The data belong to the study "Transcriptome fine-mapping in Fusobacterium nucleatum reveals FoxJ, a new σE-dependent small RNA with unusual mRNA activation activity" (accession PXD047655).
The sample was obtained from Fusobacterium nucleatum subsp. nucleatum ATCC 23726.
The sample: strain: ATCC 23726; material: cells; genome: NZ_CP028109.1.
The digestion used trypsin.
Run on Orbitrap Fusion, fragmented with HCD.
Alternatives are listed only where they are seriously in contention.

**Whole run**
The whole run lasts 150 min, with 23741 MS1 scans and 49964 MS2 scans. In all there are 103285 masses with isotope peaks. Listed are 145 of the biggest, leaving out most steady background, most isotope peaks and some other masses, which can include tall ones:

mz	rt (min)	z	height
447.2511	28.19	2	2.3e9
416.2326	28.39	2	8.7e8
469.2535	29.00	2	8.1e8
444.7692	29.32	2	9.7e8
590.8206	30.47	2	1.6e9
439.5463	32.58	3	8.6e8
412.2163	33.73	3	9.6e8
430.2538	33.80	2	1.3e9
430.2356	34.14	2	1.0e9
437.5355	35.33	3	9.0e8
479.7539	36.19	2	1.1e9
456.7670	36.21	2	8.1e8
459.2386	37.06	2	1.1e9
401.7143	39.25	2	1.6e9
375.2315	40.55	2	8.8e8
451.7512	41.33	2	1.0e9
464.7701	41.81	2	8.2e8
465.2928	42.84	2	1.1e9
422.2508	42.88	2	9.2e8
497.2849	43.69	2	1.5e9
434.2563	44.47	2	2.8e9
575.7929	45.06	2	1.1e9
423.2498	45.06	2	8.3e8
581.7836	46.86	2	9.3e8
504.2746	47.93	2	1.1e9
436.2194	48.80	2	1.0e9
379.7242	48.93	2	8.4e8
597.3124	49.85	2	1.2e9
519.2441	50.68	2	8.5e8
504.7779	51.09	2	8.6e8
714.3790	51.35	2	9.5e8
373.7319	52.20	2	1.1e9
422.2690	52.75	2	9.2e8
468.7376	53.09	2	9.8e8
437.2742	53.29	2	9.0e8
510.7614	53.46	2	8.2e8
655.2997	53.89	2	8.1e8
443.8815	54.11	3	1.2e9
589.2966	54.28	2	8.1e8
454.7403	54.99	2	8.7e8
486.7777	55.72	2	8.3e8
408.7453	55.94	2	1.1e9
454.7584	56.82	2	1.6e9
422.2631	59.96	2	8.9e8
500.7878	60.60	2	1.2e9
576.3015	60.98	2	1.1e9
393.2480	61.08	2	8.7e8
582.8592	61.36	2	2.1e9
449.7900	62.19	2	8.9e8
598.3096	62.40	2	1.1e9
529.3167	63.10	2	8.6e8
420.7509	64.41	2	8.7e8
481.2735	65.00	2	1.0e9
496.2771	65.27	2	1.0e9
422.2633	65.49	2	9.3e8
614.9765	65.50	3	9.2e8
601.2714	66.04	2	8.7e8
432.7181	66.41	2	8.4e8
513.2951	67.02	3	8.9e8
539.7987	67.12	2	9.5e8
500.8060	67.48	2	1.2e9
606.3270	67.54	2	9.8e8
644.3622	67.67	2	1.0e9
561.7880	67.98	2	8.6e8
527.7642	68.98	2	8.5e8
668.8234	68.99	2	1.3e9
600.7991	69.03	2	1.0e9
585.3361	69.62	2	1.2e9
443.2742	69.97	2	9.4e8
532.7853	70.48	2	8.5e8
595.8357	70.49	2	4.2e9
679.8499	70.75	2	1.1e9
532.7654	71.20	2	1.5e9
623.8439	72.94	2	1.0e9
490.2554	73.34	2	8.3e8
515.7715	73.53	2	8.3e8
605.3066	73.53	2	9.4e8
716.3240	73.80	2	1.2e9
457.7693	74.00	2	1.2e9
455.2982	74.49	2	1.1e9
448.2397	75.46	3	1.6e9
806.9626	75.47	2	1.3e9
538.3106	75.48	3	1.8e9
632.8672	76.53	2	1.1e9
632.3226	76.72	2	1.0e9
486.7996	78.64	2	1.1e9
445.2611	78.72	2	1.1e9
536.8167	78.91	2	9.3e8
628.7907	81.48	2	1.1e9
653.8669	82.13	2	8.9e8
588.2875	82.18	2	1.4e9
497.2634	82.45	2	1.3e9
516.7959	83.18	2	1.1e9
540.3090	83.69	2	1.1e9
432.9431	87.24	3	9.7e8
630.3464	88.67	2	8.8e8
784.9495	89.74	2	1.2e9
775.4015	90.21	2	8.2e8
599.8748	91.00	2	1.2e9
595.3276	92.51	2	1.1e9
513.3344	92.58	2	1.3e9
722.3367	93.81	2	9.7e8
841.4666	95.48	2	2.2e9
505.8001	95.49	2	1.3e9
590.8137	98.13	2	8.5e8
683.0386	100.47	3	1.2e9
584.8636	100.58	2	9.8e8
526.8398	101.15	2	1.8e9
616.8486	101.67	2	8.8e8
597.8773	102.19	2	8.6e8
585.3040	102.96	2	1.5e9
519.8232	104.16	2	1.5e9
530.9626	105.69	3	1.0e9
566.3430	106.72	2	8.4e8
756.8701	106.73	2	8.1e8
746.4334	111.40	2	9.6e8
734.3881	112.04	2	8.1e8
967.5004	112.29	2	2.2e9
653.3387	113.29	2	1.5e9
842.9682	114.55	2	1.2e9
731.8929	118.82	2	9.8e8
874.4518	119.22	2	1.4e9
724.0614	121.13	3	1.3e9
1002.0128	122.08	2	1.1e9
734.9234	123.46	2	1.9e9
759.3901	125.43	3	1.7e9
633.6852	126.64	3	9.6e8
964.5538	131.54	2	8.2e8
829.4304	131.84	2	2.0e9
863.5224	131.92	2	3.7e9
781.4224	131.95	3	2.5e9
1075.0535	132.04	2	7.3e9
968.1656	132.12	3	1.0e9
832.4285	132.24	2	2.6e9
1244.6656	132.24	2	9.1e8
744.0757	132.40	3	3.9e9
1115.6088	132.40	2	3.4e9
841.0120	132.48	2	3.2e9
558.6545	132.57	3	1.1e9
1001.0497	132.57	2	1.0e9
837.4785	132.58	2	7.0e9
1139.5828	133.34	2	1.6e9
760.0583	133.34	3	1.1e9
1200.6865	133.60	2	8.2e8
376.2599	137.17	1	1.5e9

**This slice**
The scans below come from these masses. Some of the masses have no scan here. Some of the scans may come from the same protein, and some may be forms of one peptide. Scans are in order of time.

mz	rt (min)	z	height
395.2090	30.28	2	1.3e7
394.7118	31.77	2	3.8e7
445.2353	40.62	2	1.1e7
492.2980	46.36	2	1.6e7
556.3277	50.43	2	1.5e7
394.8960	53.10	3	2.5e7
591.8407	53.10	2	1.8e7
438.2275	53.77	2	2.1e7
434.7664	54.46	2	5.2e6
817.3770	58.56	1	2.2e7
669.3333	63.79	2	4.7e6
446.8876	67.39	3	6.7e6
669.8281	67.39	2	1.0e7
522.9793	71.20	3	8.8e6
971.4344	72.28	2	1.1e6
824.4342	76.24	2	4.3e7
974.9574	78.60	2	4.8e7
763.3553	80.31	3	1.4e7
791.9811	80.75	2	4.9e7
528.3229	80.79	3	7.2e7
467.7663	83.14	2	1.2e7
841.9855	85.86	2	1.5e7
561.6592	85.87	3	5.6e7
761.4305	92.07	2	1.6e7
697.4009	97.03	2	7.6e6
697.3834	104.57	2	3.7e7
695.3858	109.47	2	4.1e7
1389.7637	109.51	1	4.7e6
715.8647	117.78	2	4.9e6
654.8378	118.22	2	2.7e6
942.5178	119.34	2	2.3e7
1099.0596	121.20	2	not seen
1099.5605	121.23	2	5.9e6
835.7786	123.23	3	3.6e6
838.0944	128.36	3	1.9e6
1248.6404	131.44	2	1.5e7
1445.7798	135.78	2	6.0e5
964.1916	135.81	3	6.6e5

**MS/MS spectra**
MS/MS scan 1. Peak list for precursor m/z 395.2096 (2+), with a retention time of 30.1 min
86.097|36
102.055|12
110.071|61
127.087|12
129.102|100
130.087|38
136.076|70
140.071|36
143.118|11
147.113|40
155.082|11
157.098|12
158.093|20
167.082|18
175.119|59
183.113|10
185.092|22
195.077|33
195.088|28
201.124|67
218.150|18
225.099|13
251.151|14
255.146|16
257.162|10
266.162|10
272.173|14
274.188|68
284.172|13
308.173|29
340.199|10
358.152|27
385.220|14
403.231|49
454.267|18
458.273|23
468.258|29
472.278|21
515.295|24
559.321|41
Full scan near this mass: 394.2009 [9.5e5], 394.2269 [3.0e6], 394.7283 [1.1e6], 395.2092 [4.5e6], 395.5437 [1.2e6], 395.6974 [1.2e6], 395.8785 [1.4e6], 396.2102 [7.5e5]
Match: ETGVEVR [0.98]
Interpreted peaks: 274.19 y2, 175.12 y1, 403.23 y3, 559.32 y5, 158.09 y1-NH3, 385.22 y3-H2O, 102.06 a1, 257.16 y2-NH3

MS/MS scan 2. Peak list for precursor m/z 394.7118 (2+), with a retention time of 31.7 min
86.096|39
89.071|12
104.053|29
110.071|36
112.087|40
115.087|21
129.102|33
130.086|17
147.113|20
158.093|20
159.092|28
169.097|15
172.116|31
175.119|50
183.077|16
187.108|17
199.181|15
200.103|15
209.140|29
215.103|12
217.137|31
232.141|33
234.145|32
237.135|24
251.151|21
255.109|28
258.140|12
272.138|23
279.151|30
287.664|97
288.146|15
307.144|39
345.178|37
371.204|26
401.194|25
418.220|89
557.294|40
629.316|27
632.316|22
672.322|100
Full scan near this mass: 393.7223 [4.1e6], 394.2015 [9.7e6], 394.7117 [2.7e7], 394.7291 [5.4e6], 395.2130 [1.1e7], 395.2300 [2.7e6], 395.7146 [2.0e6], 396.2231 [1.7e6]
Match: no reliable match

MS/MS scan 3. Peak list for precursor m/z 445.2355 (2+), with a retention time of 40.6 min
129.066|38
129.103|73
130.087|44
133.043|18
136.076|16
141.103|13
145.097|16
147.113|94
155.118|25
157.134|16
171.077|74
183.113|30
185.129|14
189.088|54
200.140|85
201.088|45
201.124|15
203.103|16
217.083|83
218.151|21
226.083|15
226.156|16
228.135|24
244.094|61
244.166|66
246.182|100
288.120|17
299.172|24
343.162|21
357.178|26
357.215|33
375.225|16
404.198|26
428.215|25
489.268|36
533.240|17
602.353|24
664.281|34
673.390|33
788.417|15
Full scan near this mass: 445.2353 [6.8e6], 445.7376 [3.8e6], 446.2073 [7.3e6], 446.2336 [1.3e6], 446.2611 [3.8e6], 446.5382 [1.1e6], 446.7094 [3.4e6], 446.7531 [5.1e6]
Match: TDALNEVK [0.99]
Interpreted peaks: 246.18 y2, 147.11 y1, 217.08 b2, 129.10 y1-H2O, 189.09 a2, 130.09 y1-NH3, 489.27 y4, 673.39 y6, 357.22 y3-H2O, 357.18 int(LNE), 428.22 int(ALNE), 299.17 int(ALN), 602.35 y5, 343.16 int(NEV), 288.12 b3, 375.23 y3, 788.42 y7

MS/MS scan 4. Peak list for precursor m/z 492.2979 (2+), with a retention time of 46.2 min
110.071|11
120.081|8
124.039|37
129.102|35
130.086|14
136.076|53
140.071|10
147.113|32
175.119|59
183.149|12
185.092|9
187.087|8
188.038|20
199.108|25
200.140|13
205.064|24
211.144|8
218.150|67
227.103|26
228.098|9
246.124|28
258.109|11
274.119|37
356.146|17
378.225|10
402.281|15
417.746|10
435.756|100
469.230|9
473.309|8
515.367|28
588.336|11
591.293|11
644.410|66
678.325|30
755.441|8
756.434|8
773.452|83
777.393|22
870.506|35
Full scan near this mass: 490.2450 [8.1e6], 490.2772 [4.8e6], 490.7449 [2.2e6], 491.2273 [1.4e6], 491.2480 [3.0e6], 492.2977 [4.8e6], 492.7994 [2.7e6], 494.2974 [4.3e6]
Match: LPEEIVKR [0.99]
Interpreted peaks: 435.76 y7^2, 773.45 y6, 644.41 y5, 175.12 y1, 870.51 y7, 515.37 y4, 227.10 int(PE), 199.11 int(PE-CO), 356.15 int(PEE), 402.28 y3, 183.15 a2, 378.23 y6-H2O^2, 469.23 b4, 211.14 b2, 755.44 y6-H2O

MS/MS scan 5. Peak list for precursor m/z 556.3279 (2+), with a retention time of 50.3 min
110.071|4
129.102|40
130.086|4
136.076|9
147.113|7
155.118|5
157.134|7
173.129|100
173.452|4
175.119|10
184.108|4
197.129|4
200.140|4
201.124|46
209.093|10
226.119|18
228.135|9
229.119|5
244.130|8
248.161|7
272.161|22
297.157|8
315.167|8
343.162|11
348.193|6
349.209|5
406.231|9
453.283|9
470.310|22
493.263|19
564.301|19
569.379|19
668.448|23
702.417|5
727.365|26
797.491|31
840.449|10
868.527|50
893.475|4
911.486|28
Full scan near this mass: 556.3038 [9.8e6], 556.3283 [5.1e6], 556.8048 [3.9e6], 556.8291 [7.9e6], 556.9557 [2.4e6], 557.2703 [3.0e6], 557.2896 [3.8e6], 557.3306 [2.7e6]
Match: DKAEVVPVVR [0.99]
Interpreted peaks: 868.53 y8, 797.49 y7, 668.45 y6, 470.31 y4, 569.38 y5, 226.12 b2-H2O, 175.12 y1, 453.28 y4-NH3, 244.13 b2, 297.16 b3-H2O, 315.17 b3
Probable co-eluting peptide: TVALYASGTTK [z=2] - 147.11 y1, 201.12 b2, 248.16 y2, 272.16 b3, 349.21 y3, 406.23 y4, 493.26 y5, 564.30 y6, 727.37 y7, 840.45 y8, 911.49 y9

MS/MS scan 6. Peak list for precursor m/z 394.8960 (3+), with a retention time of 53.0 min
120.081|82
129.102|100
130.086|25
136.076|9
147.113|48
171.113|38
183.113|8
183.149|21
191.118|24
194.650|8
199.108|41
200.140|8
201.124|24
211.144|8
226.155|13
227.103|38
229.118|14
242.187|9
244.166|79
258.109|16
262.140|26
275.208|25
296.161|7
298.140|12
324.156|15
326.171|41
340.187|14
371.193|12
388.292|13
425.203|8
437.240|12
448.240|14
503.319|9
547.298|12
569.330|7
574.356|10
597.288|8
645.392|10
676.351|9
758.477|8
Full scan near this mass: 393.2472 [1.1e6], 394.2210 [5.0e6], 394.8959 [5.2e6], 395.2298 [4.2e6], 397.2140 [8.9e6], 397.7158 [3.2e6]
Match: TPPELAADIKK [0.99]
Interpreted peaks: 129.10 y1-H2O, 147.11 y1, 199.11 b2, 171.11 a2, 275.21 y2, 130.09 y1-NH3, 258.11 int(AAD), 324.16 int(PPE), 340.19 int(PEL), 388.29 y3, 371.19 int(LAAD), 437.24 int(PPEL), 574.36 y5, 645.39 y6, 503.32 y4, 758.48 y7, 425.20 b4, 194.65 y3^2, 597.29 int(PELAAD), 296.16 b3

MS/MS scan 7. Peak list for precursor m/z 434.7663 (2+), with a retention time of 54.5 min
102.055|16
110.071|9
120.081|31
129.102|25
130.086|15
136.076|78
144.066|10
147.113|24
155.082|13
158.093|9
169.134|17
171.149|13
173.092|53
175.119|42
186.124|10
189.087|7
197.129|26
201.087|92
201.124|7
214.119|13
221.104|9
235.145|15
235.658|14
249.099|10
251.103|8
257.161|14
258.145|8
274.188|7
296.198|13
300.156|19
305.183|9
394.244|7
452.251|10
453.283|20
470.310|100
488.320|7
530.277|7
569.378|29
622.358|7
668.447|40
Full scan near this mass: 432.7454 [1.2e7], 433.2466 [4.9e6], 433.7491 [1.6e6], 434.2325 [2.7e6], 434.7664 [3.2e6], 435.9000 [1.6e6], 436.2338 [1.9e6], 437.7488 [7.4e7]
Compared with scan 5, the neutral mass is about 243.12 Da lighter. The peaks in common include scan 5's y1, y4, y5 and y6.
Match: AEVVPVVR [0.99]
Interpreted peaks: 470.31 y4, 201.09 b2, 173.09 a2, 175.12 y1, 668.45 y6, 569.38 y5, 197.13 int(VP), 453.28 y4-NH3, 300.16 b3, 169.13 int(VP-CO), 102.06 imm. E, 235.66 y4^2, 257.16 y2-NH3, 296.20 int(VVP), 158.09 y1-NH3, 274.19 y2

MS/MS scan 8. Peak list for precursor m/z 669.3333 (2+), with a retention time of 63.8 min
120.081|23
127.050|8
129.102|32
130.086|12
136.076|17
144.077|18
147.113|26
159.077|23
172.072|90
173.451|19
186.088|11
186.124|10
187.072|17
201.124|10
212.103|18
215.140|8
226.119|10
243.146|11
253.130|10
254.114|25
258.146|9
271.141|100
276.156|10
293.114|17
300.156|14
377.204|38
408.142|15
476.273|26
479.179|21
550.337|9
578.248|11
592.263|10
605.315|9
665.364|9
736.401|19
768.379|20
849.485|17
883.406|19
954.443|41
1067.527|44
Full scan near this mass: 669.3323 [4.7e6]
Match: NGVIADYEVTEK [0.99]
Interpreted peaks: 271.14 b3, 172.07 b2, 1067.53 y9, 954.44 y8, 377.20 y3, 129.10 y1-H2O, 476.27 y4, 147.11 y1, 254.11 b3-NH3, 479.18 int(ADYE), 768.38 y6, 883.41 y7, 144.08 a2, 136.08 imm. Y, 293.11 int(YE), 408.14 int(DYE), 300.16 int(IAD), 130.09 y1-NH3, 243.15 a3, 201.12 int(VT), 253.13 b3-H2O, 276.16 y2, 258.15 y2-H2O, 605.32 y5
Probable co-eluting peptide: DAGDELADFAGKK [z=2] - 187.07 b2, 550.34 y5, 665.36 y6, 736.40 y7, 849.49 y8

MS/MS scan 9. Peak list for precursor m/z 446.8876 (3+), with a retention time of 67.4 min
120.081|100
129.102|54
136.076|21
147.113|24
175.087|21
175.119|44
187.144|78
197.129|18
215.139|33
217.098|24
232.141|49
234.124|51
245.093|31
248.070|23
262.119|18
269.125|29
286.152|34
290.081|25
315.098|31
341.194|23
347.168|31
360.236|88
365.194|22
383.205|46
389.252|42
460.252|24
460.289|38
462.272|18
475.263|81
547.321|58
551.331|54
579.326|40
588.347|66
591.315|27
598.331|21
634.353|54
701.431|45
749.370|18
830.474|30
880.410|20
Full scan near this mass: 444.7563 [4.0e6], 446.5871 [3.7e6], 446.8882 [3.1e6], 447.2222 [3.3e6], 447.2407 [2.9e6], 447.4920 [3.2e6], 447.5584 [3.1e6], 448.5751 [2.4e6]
Match: NFSC[Carbamidomethyl]ELLDGRK [0.99]
Interpreted peaks: 120.08 imm. F, 360.24 y3, 475.26 y4, 588.35 y5, 129.10 y1-H2O, 234.12 a2, 701.43 y6, 245.09 b2-NH3, 830.47 y7, 147.11 y1, 262.12 b2
Probable co-eluting peptide: ERPPVITIMGHVDHGK [z=4] - 286.15 b2, 341.19 y3, 383.21 b3, 579.33 b5, 749.37 y7, 880.41 y8

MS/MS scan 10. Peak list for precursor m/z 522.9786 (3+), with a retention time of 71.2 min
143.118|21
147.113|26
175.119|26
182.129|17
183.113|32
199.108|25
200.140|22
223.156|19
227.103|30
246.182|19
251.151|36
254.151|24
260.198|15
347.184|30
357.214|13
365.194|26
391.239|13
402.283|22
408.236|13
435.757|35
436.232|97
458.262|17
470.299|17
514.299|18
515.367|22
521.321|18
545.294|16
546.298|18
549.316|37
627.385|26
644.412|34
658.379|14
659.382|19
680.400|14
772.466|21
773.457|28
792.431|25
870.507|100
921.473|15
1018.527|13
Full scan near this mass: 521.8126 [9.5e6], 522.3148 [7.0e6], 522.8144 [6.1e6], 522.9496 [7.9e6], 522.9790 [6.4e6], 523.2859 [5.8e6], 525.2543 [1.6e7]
Compared with scan 4, the neutral mass is about 583.33 Da heavier. Recurring here: scan 4's y1, y3, y4, y5, y6, y7 and y7^2.
Match: QVLDKLPEEIVKR [0.99]
Interpreted peaks: 870.51 y7, 435.76 y7^2, 644.41 y5, 773.46 y6, 627.39 y5-NH3, 175.12 y1, 200.14 a2, 515.37 y4, 402.28 y3, 470.30 int(LDKL), 680.40 b6-NH3, 357.21 int(LDK)

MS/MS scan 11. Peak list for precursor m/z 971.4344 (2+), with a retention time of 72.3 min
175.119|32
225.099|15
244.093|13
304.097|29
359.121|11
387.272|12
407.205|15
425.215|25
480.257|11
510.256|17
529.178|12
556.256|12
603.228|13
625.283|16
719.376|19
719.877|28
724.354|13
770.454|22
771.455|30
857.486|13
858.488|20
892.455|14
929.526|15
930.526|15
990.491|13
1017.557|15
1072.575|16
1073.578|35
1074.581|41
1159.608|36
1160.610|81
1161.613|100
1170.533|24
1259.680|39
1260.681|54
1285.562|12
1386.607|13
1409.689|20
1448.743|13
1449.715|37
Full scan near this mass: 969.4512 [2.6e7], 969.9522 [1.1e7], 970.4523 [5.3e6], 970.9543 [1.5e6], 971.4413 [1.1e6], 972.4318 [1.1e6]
Match: SLSHMTN[Deamidated]GPYEVDSFEK [0.90]
Interpreted peaks: 425.22 b4, 1170.53 y10, 510.26 y4, 625.28 y5, 407.21 b4-H2O, 1386.61 y12, 724.35 y6, 556.26 b5, 1285.56 y11

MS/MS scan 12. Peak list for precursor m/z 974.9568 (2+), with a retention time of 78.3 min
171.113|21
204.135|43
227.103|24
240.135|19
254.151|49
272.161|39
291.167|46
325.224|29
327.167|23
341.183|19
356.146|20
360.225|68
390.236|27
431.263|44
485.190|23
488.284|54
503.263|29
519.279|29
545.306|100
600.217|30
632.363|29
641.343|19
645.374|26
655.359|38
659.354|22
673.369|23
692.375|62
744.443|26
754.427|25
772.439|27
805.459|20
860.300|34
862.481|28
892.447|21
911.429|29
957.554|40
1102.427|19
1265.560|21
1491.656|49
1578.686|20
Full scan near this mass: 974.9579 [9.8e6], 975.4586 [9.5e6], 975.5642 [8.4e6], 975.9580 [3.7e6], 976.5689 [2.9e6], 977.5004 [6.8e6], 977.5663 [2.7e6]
Match: IGTVSPEEEDMEIEVSGK [0.99]
Interpreted peaks: 254.15 b3-H2O, 1491.66 y13, 291.17 y3, 204.14 y2, 272.16 b3, 600.22 int(PEEED), 519.28 y5, 632.36 y6, 390.24 y4, 485.19 int(PEEE), 171.11 b2, 1265.56 y11, 892.45 y8, 1578.69 y14, 356.15 int(PEE)

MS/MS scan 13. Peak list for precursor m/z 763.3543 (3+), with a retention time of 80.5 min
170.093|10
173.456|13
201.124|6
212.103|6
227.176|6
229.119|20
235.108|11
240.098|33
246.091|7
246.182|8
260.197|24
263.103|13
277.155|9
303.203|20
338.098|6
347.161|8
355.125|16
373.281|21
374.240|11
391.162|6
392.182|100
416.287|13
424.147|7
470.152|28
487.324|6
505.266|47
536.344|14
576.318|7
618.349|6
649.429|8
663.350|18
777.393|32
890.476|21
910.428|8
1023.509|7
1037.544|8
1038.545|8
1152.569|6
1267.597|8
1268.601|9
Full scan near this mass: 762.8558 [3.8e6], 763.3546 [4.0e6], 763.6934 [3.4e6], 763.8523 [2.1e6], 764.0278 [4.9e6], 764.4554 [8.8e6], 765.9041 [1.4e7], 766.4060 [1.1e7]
Match: none found
Part of the spectrum fits: EQDDFLNSC[Carbamidomethyl]IGVK [z=2] - 246.18 y2, 303.20 y3, 416.29 y4, 576.32 y5, 663.35 y6, 777.39 y7, 890.48 y8, 1037.54 y9, 1152.57 y10, 1267.60 y11

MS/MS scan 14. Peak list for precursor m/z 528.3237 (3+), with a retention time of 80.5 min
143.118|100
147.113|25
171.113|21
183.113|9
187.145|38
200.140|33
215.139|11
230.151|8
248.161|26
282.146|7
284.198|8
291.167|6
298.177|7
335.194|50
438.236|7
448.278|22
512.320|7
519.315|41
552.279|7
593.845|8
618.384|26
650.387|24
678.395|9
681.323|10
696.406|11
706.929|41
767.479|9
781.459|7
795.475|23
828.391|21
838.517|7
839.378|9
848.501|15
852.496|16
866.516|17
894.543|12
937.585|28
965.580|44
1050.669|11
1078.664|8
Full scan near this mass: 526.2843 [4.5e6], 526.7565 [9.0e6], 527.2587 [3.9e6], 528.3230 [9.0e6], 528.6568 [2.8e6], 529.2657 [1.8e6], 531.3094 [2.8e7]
Match: GIILREPSVVAISTK [0.99]
Interpreted peaks: 143.12 a2, 335.19 y3, 965.58 b9, 519.32 y5, 706.93 y13^2, 937.59 a9, 618.38 y6, 248.16 y2, 147.11 y1, 650.39 y12^2, 448.28 y4, 171.11 b2, 866.52 b8, 848.50 b8-H2O, 284.20 b3, 230.15 y2-H2O, 593.85 y11^2, 512.32 int(ILRE), 838.52 a8

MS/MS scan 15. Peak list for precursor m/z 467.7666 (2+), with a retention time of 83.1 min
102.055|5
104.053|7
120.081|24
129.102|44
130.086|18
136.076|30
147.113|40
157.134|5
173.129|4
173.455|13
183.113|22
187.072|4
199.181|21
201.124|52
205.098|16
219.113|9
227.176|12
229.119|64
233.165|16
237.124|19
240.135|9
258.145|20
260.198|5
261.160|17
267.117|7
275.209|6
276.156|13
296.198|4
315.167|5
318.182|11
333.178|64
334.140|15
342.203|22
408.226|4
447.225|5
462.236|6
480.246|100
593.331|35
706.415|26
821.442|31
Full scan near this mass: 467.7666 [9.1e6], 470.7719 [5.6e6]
Match: IDIIFGEK [0.99]
Interpreted peaks: 480.25 y4, 333.18 y3, 229.12 b2, 201.12 a2, 129.10 y1-H2O, 147.11 y1, 593.33 y5, 821.44 y7, 706.42 y6, 120.08 imm. F, 342.20 b3, 199.18 int(II-CO), 258.15 y2-H2O, 130.09 y1-NH3, 261.16 int(IF), 233.17 int(IF-CO), 205.10 int(FG), 334.14 int(FGE), 276.16 y2, 227.18 int(II), 318.18 int(IFG), 462.24 y4-H2O, 315.17 y3-H2O, 102.06 imm. E, 447.23 int(IFGE), 187.07 int(GE)

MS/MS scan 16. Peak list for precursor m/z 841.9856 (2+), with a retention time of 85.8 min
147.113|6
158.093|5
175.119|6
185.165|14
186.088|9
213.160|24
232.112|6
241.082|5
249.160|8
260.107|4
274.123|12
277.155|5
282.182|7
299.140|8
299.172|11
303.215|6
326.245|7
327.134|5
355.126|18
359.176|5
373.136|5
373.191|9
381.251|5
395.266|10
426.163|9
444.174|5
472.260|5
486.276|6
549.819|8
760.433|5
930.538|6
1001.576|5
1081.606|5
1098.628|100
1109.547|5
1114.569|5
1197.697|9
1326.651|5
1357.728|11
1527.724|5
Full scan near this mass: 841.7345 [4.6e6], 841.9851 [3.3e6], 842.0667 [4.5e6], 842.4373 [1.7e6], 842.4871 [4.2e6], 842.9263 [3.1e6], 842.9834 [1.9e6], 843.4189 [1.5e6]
Match: VIIC[Carbamidomethyl]VPAGITQVEKR [0.99]
Interpreted peaks: 1098.63 y10, 213.16 b2, 185.17 a2, 274.12 int(IC[Carbamidomethyl]), 1357.73 y12, 1197.70 y11, 373.19 int(IC[Carbamidomethyl]V), 549.82 y10^2, 326.25 b3, 175.12 y1, 232.11 int(C[Carbamidomethyl]V-CO), 303.22 y2, 486.28 b4, 930.54 y8, 1081.61 y10-NH3, 760.43 y6, 158.09 y1-NH3, 1001.58 y9, 260.11 int(C[Carbamidomethyl]V)
Probable co-eluting peptide: EENAIYYLGGSPDSEHMRDVLK [z=3] - 147.11 y1, 373.14 b3, 444.17 b4, 1114.57 y9, 1326.65 y11, 1527.72 y14

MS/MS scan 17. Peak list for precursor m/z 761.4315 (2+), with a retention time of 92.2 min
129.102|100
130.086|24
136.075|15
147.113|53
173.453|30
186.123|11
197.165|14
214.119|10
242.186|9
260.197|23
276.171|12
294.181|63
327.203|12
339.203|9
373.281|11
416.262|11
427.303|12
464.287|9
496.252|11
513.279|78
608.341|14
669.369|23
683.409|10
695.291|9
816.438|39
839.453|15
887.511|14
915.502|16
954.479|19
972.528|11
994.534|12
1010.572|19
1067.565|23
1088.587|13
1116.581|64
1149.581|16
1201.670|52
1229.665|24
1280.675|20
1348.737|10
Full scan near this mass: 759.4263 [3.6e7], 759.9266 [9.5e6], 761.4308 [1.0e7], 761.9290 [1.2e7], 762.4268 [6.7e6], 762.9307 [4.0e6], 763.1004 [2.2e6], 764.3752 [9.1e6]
Match: KINVLDYSSEILK [0.99]
Interpreted peaks: 129.10 y1-H2O, 147.11 y1, 130.09 y1-NH3, 260.20 y2, 1067.57 y9, 1280.68 y11, 954.48 y8, 1149.58 b10, 915.50 b8-H2O, 839.45 y7, 136.08 imm. Y, 327.20 int(INV), 373.28 y3, 683.41 b6, 242.19 b2, 339.20 b3-NH3
Probable co-eluting peptide: RLGADGVFVGSGIFK [z=2] - 294.18 y2, 464.29 y4, 513.28 b5, 608.34 y6, 669.37 b7, 816.44 b8, 972.53 b10, 1010.57 y10, 1116.58 b12, 1229.67 b13

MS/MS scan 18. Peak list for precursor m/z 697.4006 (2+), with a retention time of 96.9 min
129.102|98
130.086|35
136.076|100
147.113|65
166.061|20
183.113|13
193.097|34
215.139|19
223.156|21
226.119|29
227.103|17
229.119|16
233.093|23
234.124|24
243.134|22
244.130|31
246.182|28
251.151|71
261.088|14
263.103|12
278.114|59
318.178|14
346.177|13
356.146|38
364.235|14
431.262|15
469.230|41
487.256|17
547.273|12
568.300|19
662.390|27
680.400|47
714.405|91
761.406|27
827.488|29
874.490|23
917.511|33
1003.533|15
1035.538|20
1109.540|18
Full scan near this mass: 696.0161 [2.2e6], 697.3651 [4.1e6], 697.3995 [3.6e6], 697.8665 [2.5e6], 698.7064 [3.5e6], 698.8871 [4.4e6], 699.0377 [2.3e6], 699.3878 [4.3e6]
Match: [Gln->pyro-Glu]-QVLDKLPEEIVK [0.90]
Interpreted peaks: 129.10 y1-H2O, 714.41 y6, 147.11 y1, 680.40 b6, 469.23 int(LPEE), 356.15 int(PEE), 130.09 y1-NH3, 193.10 b2-H2O, 827.49 y7, 246.18 y2, 662.39 b6-H2O, 1035.54 b9, 568.30 int(PEEIV), 183.11 a2

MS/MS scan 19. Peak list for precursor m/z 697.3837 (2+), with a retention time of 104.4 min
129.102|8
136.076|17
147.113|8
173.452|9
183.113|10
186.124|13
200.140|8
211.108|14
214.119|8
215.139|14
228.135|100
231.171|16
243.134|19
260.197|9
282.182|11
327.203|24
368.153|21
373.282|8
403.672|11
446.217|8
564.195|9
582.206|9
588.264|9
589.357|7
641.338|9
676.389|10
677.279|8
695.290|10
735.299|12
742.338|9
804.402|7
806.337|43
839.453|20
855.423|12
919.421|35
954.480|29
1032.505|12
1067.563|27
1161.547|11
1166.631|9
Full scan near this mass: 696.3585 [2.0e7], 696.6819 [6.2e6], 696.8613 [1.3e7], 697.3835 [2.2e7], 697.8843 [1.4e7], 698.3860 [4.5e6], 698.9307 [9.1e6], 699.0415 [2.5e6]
Relative to scan 17, the neutral mass is about 128.10 Da lighter. The peaks in common include that scan's y1, y2, y3, y7, y8 and y9.
Match: INVLDYSSEILK [0.99]
Interpreted peaks: 228.14 b2, 954.48 y8, 1067.56 y9, 327.20 b3, 839.45 y7, 243.13 int(EI), 136.08 imm. Y, 211.11 b2-NH3, 215.14 int(EI-CO), 676.39 y6, 260.20 y2, 1166.63 y10, 129.10 y1-H2O, 200.14 a2, 373.28 y3, 214.12 int(NV), 147.11 y1, 589.36 y5
Probable co-eluting peptide: KGDSAEM[Oxidation]AIIELV [z=2] - 186.12 b2, 231.17 y2, 588.26 b6, 735.30 b7, 806.34 b8, 919.42 b9, 1032.51 b10, 1161.55 b11

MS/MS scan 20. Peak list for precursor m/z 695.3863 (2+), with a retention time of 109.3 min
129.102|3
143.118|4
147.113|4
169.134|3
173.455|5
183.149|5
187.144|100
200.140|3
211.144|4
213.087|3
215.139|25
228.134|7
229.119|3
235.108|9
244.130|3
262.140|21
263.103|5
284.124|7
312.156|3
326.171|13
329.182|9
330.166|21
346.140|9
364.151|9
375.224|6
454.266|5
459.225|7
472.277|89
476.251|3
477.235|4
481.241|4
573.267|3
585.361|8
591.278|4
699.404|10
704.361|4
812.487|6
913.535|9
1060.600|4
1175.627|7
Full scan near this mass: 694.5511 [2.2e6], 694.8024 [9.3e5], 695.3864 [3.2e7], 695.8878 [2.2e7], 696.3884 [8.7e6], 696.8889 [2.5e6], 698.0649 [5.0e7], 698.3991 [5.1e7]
Match: TLDFTINIPLDK [0.99]
Interpreted peaks: 187.14 a2, 472.28 y4, 215.14 b2, 330.17 b3, 262.14 y2, 326.17 int(PLD), 699.40 y6, 329.18 int(TIN), 364.15 int(DFT), 346.14 int(DFT-H2O), 913.54 y8, 235.11 int(DF-CO), 585.36 y5, 1175.63 y10, 459.23 b4-H2O, 228.13 int(IN), 375.22 y3, 812.49 y7, 263.10 int(DF), 454.27 y4-H2O, 183.15 int(IP-CO), 211.14 int(IP), 477.24 b4, 147.11 y1, 1060.60 y9, 200.14 int(IN-CO), 229.12 int(LD), 129.10 y1-H2O, 312.16 b3-H2O, 476.25 int(FTIN), 244.13 y2-H2O

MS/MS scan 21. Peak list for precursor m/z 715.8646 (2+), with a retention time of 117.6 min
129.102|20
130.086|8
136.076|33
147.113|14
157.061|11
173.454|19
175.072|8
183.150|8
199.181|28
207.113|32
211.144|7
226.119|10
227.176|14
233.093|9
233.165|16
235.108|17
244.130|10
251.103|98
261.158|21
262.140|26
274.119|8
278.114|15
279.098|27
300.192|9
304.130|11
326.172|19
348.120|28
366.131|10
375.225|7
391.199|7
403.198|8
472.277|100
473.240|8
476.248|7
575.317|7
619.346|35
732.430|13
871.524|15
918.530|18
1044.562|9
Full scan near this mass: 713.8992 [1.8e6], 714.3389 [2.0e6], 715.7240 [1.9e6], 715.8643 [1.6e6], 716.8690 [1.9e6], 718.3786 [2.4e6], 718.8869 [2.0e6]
Match: DYSFSVIFPLDK [0.99]
Interpreted peaks: 472.28 y4, 251.10 a2, 619.35 y5, 136.08 imm. Y, 207.11 int(SF-CO), 348.12 b3-H2O, 279.10 b2, 262.14 y2, 129.10 y1-H2O, 326.17 int(PLD), 918.53 y8, 235.11 int(SF), 147.11 y1, 732.43 y6, 244.13 y2-H2O, 366.13 b3, 300.19 int(SVI), 130.09 y1-NH3, 183.15 int(PL-CO), 473.24 int(FPLD), 375.23 y3, 211.14 int(PL)

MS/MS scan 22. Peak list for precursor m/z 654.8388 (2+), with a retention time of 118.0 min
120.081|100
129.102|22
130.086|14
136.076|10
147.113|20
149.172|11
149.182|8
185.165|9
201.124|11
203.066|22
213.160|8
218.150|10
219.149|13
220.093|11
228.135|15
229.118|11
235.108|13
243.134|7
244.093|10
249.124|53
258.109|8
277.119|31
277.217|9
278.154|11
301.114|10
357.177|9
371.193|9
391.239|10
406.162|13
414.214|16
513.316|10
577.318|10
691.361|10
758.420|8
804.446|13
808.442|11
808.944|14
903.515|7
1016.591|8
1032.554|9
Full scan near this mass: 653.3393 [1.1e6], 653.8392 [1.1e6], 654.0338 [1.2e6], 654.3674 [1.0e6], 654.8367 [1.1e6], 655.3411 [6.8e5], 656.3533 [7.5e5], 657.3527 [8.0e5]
Match: FEEVLNWLMK [0.99]
Interpreted peaks: 120.08 imm. F, 249.12 a2, 277.12 b2, 129.10 y1-H2O, 147.11 y1, 414.21 int(LNW), 228.14 int(LN), 130.09 y1-NH3, 804.45 y6, 406.16 b3, 201.12 int(EV-CO), 229.12 int(EV), 278.15 y2, 391.24 y3, 691.36 y5, 577.32 y4, 1032.55 y8, 185.17 int(VL-CO), 213.16 int(VL), 903.52 y7

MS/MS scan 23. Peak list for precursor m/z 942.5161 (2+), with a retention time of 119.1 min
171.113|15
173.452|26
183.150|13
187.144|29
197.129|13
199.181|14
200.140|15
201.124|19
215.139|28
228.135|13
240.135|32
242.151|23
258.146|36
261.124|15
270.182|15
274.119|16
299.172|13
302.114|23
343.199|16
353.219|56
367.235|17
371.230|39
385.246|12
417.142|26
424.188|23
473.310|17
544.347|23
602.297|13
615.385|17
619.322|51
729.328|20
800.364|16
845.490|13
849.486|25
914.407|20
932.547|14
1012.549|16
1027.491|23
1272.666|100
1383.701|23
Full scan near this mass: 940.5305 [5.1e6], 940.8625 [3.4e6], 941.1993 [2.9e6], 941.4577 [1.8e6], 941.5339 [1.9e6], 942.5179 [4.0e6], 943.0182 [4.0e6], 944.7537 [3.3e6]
Match: IGVTLQPYYSFAANIVK [0.99]
Interpreted peaks: 1272.67 y11, 353.22 b4-H2O, 371.23 b4, 258.15 int(GVT), 240.14 int(GVT-H2O), 849.49 y8, 424.19 int(PYY), 544.35 y5, 1383.70 y12-NH3, 729.33 int(PYYSFA), 473.31 y4, 615.39 y6, 1012.55 y9, 343.20 int(TLQ), 270.18 b3, 171.11 b2, 299.17 int(ANI)

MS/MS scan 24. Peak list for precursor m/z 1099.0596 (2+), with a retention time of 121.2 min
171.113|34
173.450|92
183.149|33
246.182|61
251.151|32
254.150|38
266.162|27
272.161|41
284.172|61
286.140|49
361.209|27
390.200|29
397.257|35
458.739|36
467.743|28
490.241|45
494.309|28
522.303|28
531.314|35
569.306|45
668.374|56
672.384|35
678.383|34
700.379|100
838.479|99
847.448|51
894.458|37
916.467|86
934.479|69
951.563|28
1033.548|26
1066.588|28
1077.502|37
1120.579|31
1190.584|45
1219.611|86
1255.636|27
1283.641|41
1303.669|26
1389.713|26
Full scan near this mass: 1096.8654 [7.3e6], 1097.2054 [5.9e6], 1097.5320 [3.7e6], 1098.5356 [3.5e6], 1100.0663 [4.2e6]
Match: VATLHGGYDYLLSEFGIDVK [0.99]
Interpreted peaks: 246.18 y2, 286.14 int(GID), 1190.58 b11, 272.16 b3, 254.15 b3-H2O, 894.46 y8, 1077.50 b10, 531.31 y5, 171.11 b2, 678.38 y6, 494.31 a5, 522.30 b5, 361.21 y3, 1303.67 b12

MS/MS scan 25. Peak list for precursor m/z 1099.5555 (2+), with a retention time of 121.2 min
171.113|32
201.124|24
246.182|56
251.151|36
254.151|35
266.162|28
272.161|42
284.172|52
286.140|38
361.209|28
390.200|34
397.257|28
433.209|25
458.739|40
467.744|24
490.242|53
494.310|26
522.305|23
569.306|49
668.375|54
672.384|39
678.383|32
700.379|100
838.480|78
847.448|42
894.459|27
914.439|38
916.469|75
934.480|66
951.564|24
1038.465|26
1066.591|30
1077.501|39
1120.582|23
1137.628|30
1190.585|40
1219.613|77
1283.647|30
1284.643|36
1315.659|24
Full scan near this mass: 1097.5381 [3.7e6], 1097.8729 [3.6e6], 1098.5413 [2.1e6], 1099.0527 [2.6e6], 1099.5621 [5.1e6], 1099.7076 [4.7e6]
Match: VATLHGGYDYLLSEFGIDVK picked at isotope +1 [0.90]
Interpreted peaks: 246.18 y2, 272.16 b3, 1190.59 b11, 1077.50 b10, 914.44 b9, 286.14 int(GID), 254.15 b3-H2O, 678.38 y6, 171.11 b2, 361.21 y3, 894.46 y8, 494.31 a5, 433.21 int(FGID), 522.31 b5

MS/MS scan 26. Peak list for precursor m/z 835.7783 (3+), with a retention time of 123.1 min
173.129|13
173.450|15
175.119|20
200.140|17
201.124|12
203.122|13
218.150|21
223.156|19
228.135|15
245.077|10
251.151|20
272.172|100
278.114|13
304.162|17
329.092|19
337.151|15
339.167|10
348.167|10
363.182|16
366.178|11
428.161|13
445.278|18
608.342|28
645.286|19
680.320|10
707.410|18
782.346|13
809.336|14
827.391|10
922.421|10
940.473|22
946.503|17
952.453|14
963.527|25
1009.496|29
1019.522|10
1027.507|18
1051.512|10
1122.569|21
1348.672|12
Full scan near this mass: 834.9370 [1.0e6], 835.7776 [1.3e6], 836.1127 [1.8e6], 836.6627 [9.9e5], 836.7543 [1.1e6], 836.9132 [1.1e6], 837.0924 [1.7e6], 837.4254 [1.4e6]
Match: VMNPHTFISITTSIQQVYNIAK [0.90]
Interpreted peaks: 1009.50 b9-H2O, 608.34 y5, 963.53 y8, 940.47 b8, 218.15 y2, 1122.57 b10-H2O, 1027.51 b9, 707.41 y6, 445.28 y4, 946.50 y8-NH3, 200.14 y2-H2O, 203.12 a2, 201.12 y2-NH3, 680.32 b6, 827.39 b7

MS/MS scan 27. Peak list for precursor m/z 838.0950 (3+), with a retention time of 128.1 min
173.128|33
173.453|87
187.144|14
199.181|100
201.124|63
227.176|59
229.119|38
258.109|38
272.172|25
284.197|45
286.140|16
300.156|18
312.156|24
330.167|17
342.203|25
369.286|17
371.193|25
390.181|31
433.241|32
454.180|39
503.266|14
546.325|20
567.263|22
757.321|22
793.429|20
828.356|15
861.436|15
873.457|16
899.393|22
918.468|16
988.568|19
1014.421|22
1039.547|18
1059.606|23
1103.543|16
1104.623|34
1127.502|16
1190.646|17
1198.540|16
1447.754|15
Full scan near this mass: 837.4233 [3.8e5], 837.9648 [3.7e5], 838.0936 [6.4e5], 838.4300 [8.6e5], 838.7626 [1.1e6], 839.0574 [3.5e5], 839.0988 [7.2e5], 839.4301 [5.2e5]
Match: LLGIFSDDLGIDLGTSNTLIC[Carbamidomethyl]M[Oxidation]K [0.30] or ILGIFSDDLGIDLGTSNTLIC[Carbamidomethyl]M[Oxidation]K [0.30]
Interpreted peaks under the best match: 199.18 a2, 227.18 b2, 284.20 b3, 454.18 y3, 390.18 y3-CH4SO, 342.20 int(IDL), 567.26 y4, 918.47 y8-CH4SO, 286.14 int(DLG), 861.44 b8, 503.27 y4-CH4SO

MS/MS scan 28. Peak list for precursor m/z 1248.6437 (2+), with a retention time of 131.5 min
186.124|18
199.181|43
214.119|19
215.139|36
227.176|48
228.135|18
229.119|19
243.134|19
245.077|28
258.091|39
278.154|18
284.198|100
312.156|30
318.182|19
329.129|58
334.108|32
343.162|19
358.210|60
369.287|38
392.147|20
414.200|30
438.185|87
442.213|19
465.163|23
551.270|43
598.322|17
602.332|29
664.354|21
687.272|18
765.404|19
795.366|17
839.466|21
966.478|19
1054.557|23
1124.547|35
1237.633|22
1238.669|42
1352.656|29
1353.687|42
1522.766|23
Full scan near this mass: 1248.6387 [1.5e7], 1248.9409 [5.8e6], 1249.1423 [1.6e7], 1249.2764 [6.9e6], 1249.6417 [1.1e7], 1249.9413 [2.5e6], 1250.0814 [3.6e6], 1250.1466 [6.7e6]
Match: LLGIFSDDLGIDLGTSNTLIC[Carbamidomethyl]MK [0.50] or ILGIFSDDLGIDLGTSNTLIC[Carbamidomethyl]MK [0.50]
Interpreted peaks under the best match: 284.20 b3, 438.19 y3, 227.18 b2, 551.27 y4, 199.18 a2, 215.14 int(TL), 1124.55 y10, 1352.66 y12, 465.16 int(FSDD), 1522.77 y14, 1237.63 y11, 664.35 y5, 318.18 int(GIF), 966.48 y8, 765.40 y6, 229.12 int(DL), 278.15 y2

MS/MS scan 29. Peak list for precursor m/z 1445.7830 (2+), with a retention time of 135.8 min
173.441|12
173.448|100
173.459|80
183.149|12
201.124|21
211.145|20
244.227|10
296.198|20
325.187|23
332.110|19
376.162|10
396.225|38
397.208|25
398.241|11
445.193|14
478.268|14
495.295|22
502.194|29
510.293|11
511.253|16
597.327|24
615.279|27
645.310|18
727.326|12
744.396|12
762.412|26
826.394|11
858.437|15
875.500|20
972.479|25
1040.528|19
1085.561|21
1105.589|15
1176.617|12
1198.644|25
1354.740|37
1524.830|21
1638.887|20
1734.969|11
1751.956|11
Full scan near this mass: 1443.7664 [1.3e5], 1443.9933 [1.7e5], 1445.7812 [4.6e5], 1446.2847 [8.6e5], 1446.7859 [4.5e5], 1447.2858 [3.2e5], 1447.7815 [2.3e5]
Match: VTISEDPLNAVINGIGVLLNNFSLYSK [0.99]
Interpreted peaks: 396.23 int(PLNA), 1354.74 y12, 397.21 y3, 1198.64 y10, 972.48 y8, 597.33 y5, 325.19 int(PLN), 495.30 int(PLNAV), 1524.83 y14, 201.12 b2, 1085.56 y9, 296.20 b3-H2O, 1638.89 y15, 332.11 int(SED), 1040.53 b10, 645.31 b6, 511.25 int(FSLY), 858.44 y7, 445.19 int(ISED), 744.40 y6, 1751.96 y16, 510.29 y4, 398.24 int(LNAV), 376.16 int(NNF)

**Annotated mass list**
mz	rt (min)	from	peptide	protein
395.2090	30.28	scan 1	ETGVEVR	ABC transporter, substrate-binding protein (D5REQ1)
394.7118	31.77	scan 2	unlabelled	-
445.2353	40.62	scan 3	TDALNEVK	ABC transporter, substrate-binding protein (D5REQ1)
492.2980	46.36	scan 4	LPEEIVKR	Flavin reductase like domain-containing protein (D5R9X7)
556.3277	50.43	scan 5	DKAEVVPVVR	ABC transporter, substrate-binding protein (D5REQ1)
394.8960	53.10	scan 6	TPPELAADIKK	ppx
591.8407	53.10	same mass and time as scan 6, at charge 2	TPPELAADIKK	ppx
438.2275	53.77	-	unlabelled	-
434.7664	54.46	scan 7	AEVVPVVR	ABC transporter, substrate-binding protein (D5REQ1)
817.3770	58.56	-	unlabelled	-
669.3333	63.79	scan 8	NGVIADYEVTEK	ppx
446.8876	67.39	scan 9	NFSC[Carbamidomethyl]ELLDGRK	cas6
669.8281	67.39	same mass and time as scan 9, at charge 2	NFSC[Carbamidomethyl]ELLDGRK	cas6
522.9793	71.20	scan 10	QVLDKLPEEIVKR	Flavin reductase like domain-containing protein (D5R9X7)
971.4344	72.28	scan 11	SLSHMTN[Deamidated]GPYEVDSFEK	ABC transporter, substrate-binding protein (D5REQ1)
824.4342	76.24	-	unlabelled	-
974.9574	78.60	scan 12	IGTVSPEEEDMEIEVSGK	ppx
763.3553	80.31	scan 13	unlabelled	-
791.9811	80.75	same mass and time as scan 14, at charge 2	GIILREPSVVAISTK	ppx
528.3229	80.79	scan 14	GIILREPSVVAISTK	ppx
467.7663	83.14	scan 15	IDIIFGEK	ABC transporter, substrate-binding protein (D5REQ1)
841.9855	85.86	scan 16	VIIC[Carbamidomethyl]VPAGITQVEKR	ppx
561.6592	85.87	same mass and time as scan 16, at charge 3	VIIC[Carbamidomethyl]VPAGITQVEKR	ppx
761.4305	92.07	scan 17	KINVLDYSSEILK	Flavin reductase like domain-containing protein (D5R9X7)
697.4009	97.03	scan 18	[Gln->pyro-Glu]-QVLDKLPEEIVK	Flavin reductase like domain-containing protein (D5R9X7)
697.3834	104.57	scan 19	INVLDYSSEILK	Flavin reductase like domain-containing protein (D5R9X7)
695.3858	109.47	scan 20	TLDFTINIPLDK	Flavin reductase like domain-containing protein (D5R9X7)
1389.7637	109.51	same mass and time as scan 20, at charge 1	TLDFTINIPLDK	Flavin reductase like domain-containing protein (D5R9X7)
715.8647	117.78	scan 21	DYSFSVIFPLDK	cas6
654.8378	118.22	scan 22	FEEVLNWLMK	cas6
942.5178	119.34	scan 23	IGVTLQPYYSFAANIVK	ABC transporter, substrate-binding protein (D5REQ1)
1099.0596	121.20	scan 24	VATLHGGYDYLLSEFGIDVK	ABC transporter, substrate-binding protein (D5REQ1)
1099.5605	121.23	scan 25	VATLHGGYDYLLSEFGIDVK picked at isotope +1	ABC transporter, substrate-binding protein (D5REQ1)
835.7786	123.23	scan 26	VMNPHTFISITTSIQQVYNIAK	ABC transporter, substrate-binding protein (D5REQ1)
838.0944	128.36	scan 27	LLGIFSDDLGIDLGTSNTLIC[Carbamidomethyl]M[Oxidation]K (only a guess)	ppx, if the peptide is right
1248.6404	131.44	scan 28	LLGIFSDDLGIDLGTSNTLIC[Carbamidomethyl]MK (I or L uncertain)	ppx
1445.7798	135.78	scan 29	VTISEDPLNAVINGIGVLLNNFSLYSK	ppx
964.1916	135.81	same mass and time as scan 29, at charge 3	VTISEDPLNAVINGIGVLLNNFSLYSK	ppx

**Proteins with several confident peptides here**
- Scans 1, 3, 5, 7, 11, 15, 23, 24, 25 and 26: 9 peptides of ABC transporter, substrate-binding protein (HMPREF0397_1686, D5REQ1). These scans cover residues 25-51, 123-144, 173-180, 189-208, 236-243 and 256-279 of its 302 residues.
- Scans 4, 10, 17, 18, 19 and 20: 6 peptides of Flavin reductase like domain-containing protein (HMPREF0397_0012, D5R9X7). These scans cover residues 5-17, 69-80 and 135-147 of its 180 residues.
- Scans 6, 8, 12, 14, 16, 28 and 29: 7 peptides of Cell shape-determining protein MreB (ppx, D5RDX3). These scans cover residues 14-36, 39-53, 83-94, 114-128, 226-243, 282-292 and 319-345 of its 354 residues. Scan 27 may belong here too.
- Scans 9, 21 and 22: 3 peptides of CRISPR-associated endoribonuclease Cas6 (cas6, D5RD31). These scans cover residues 50-61, 160-169 and 184-194 of its 250 residues.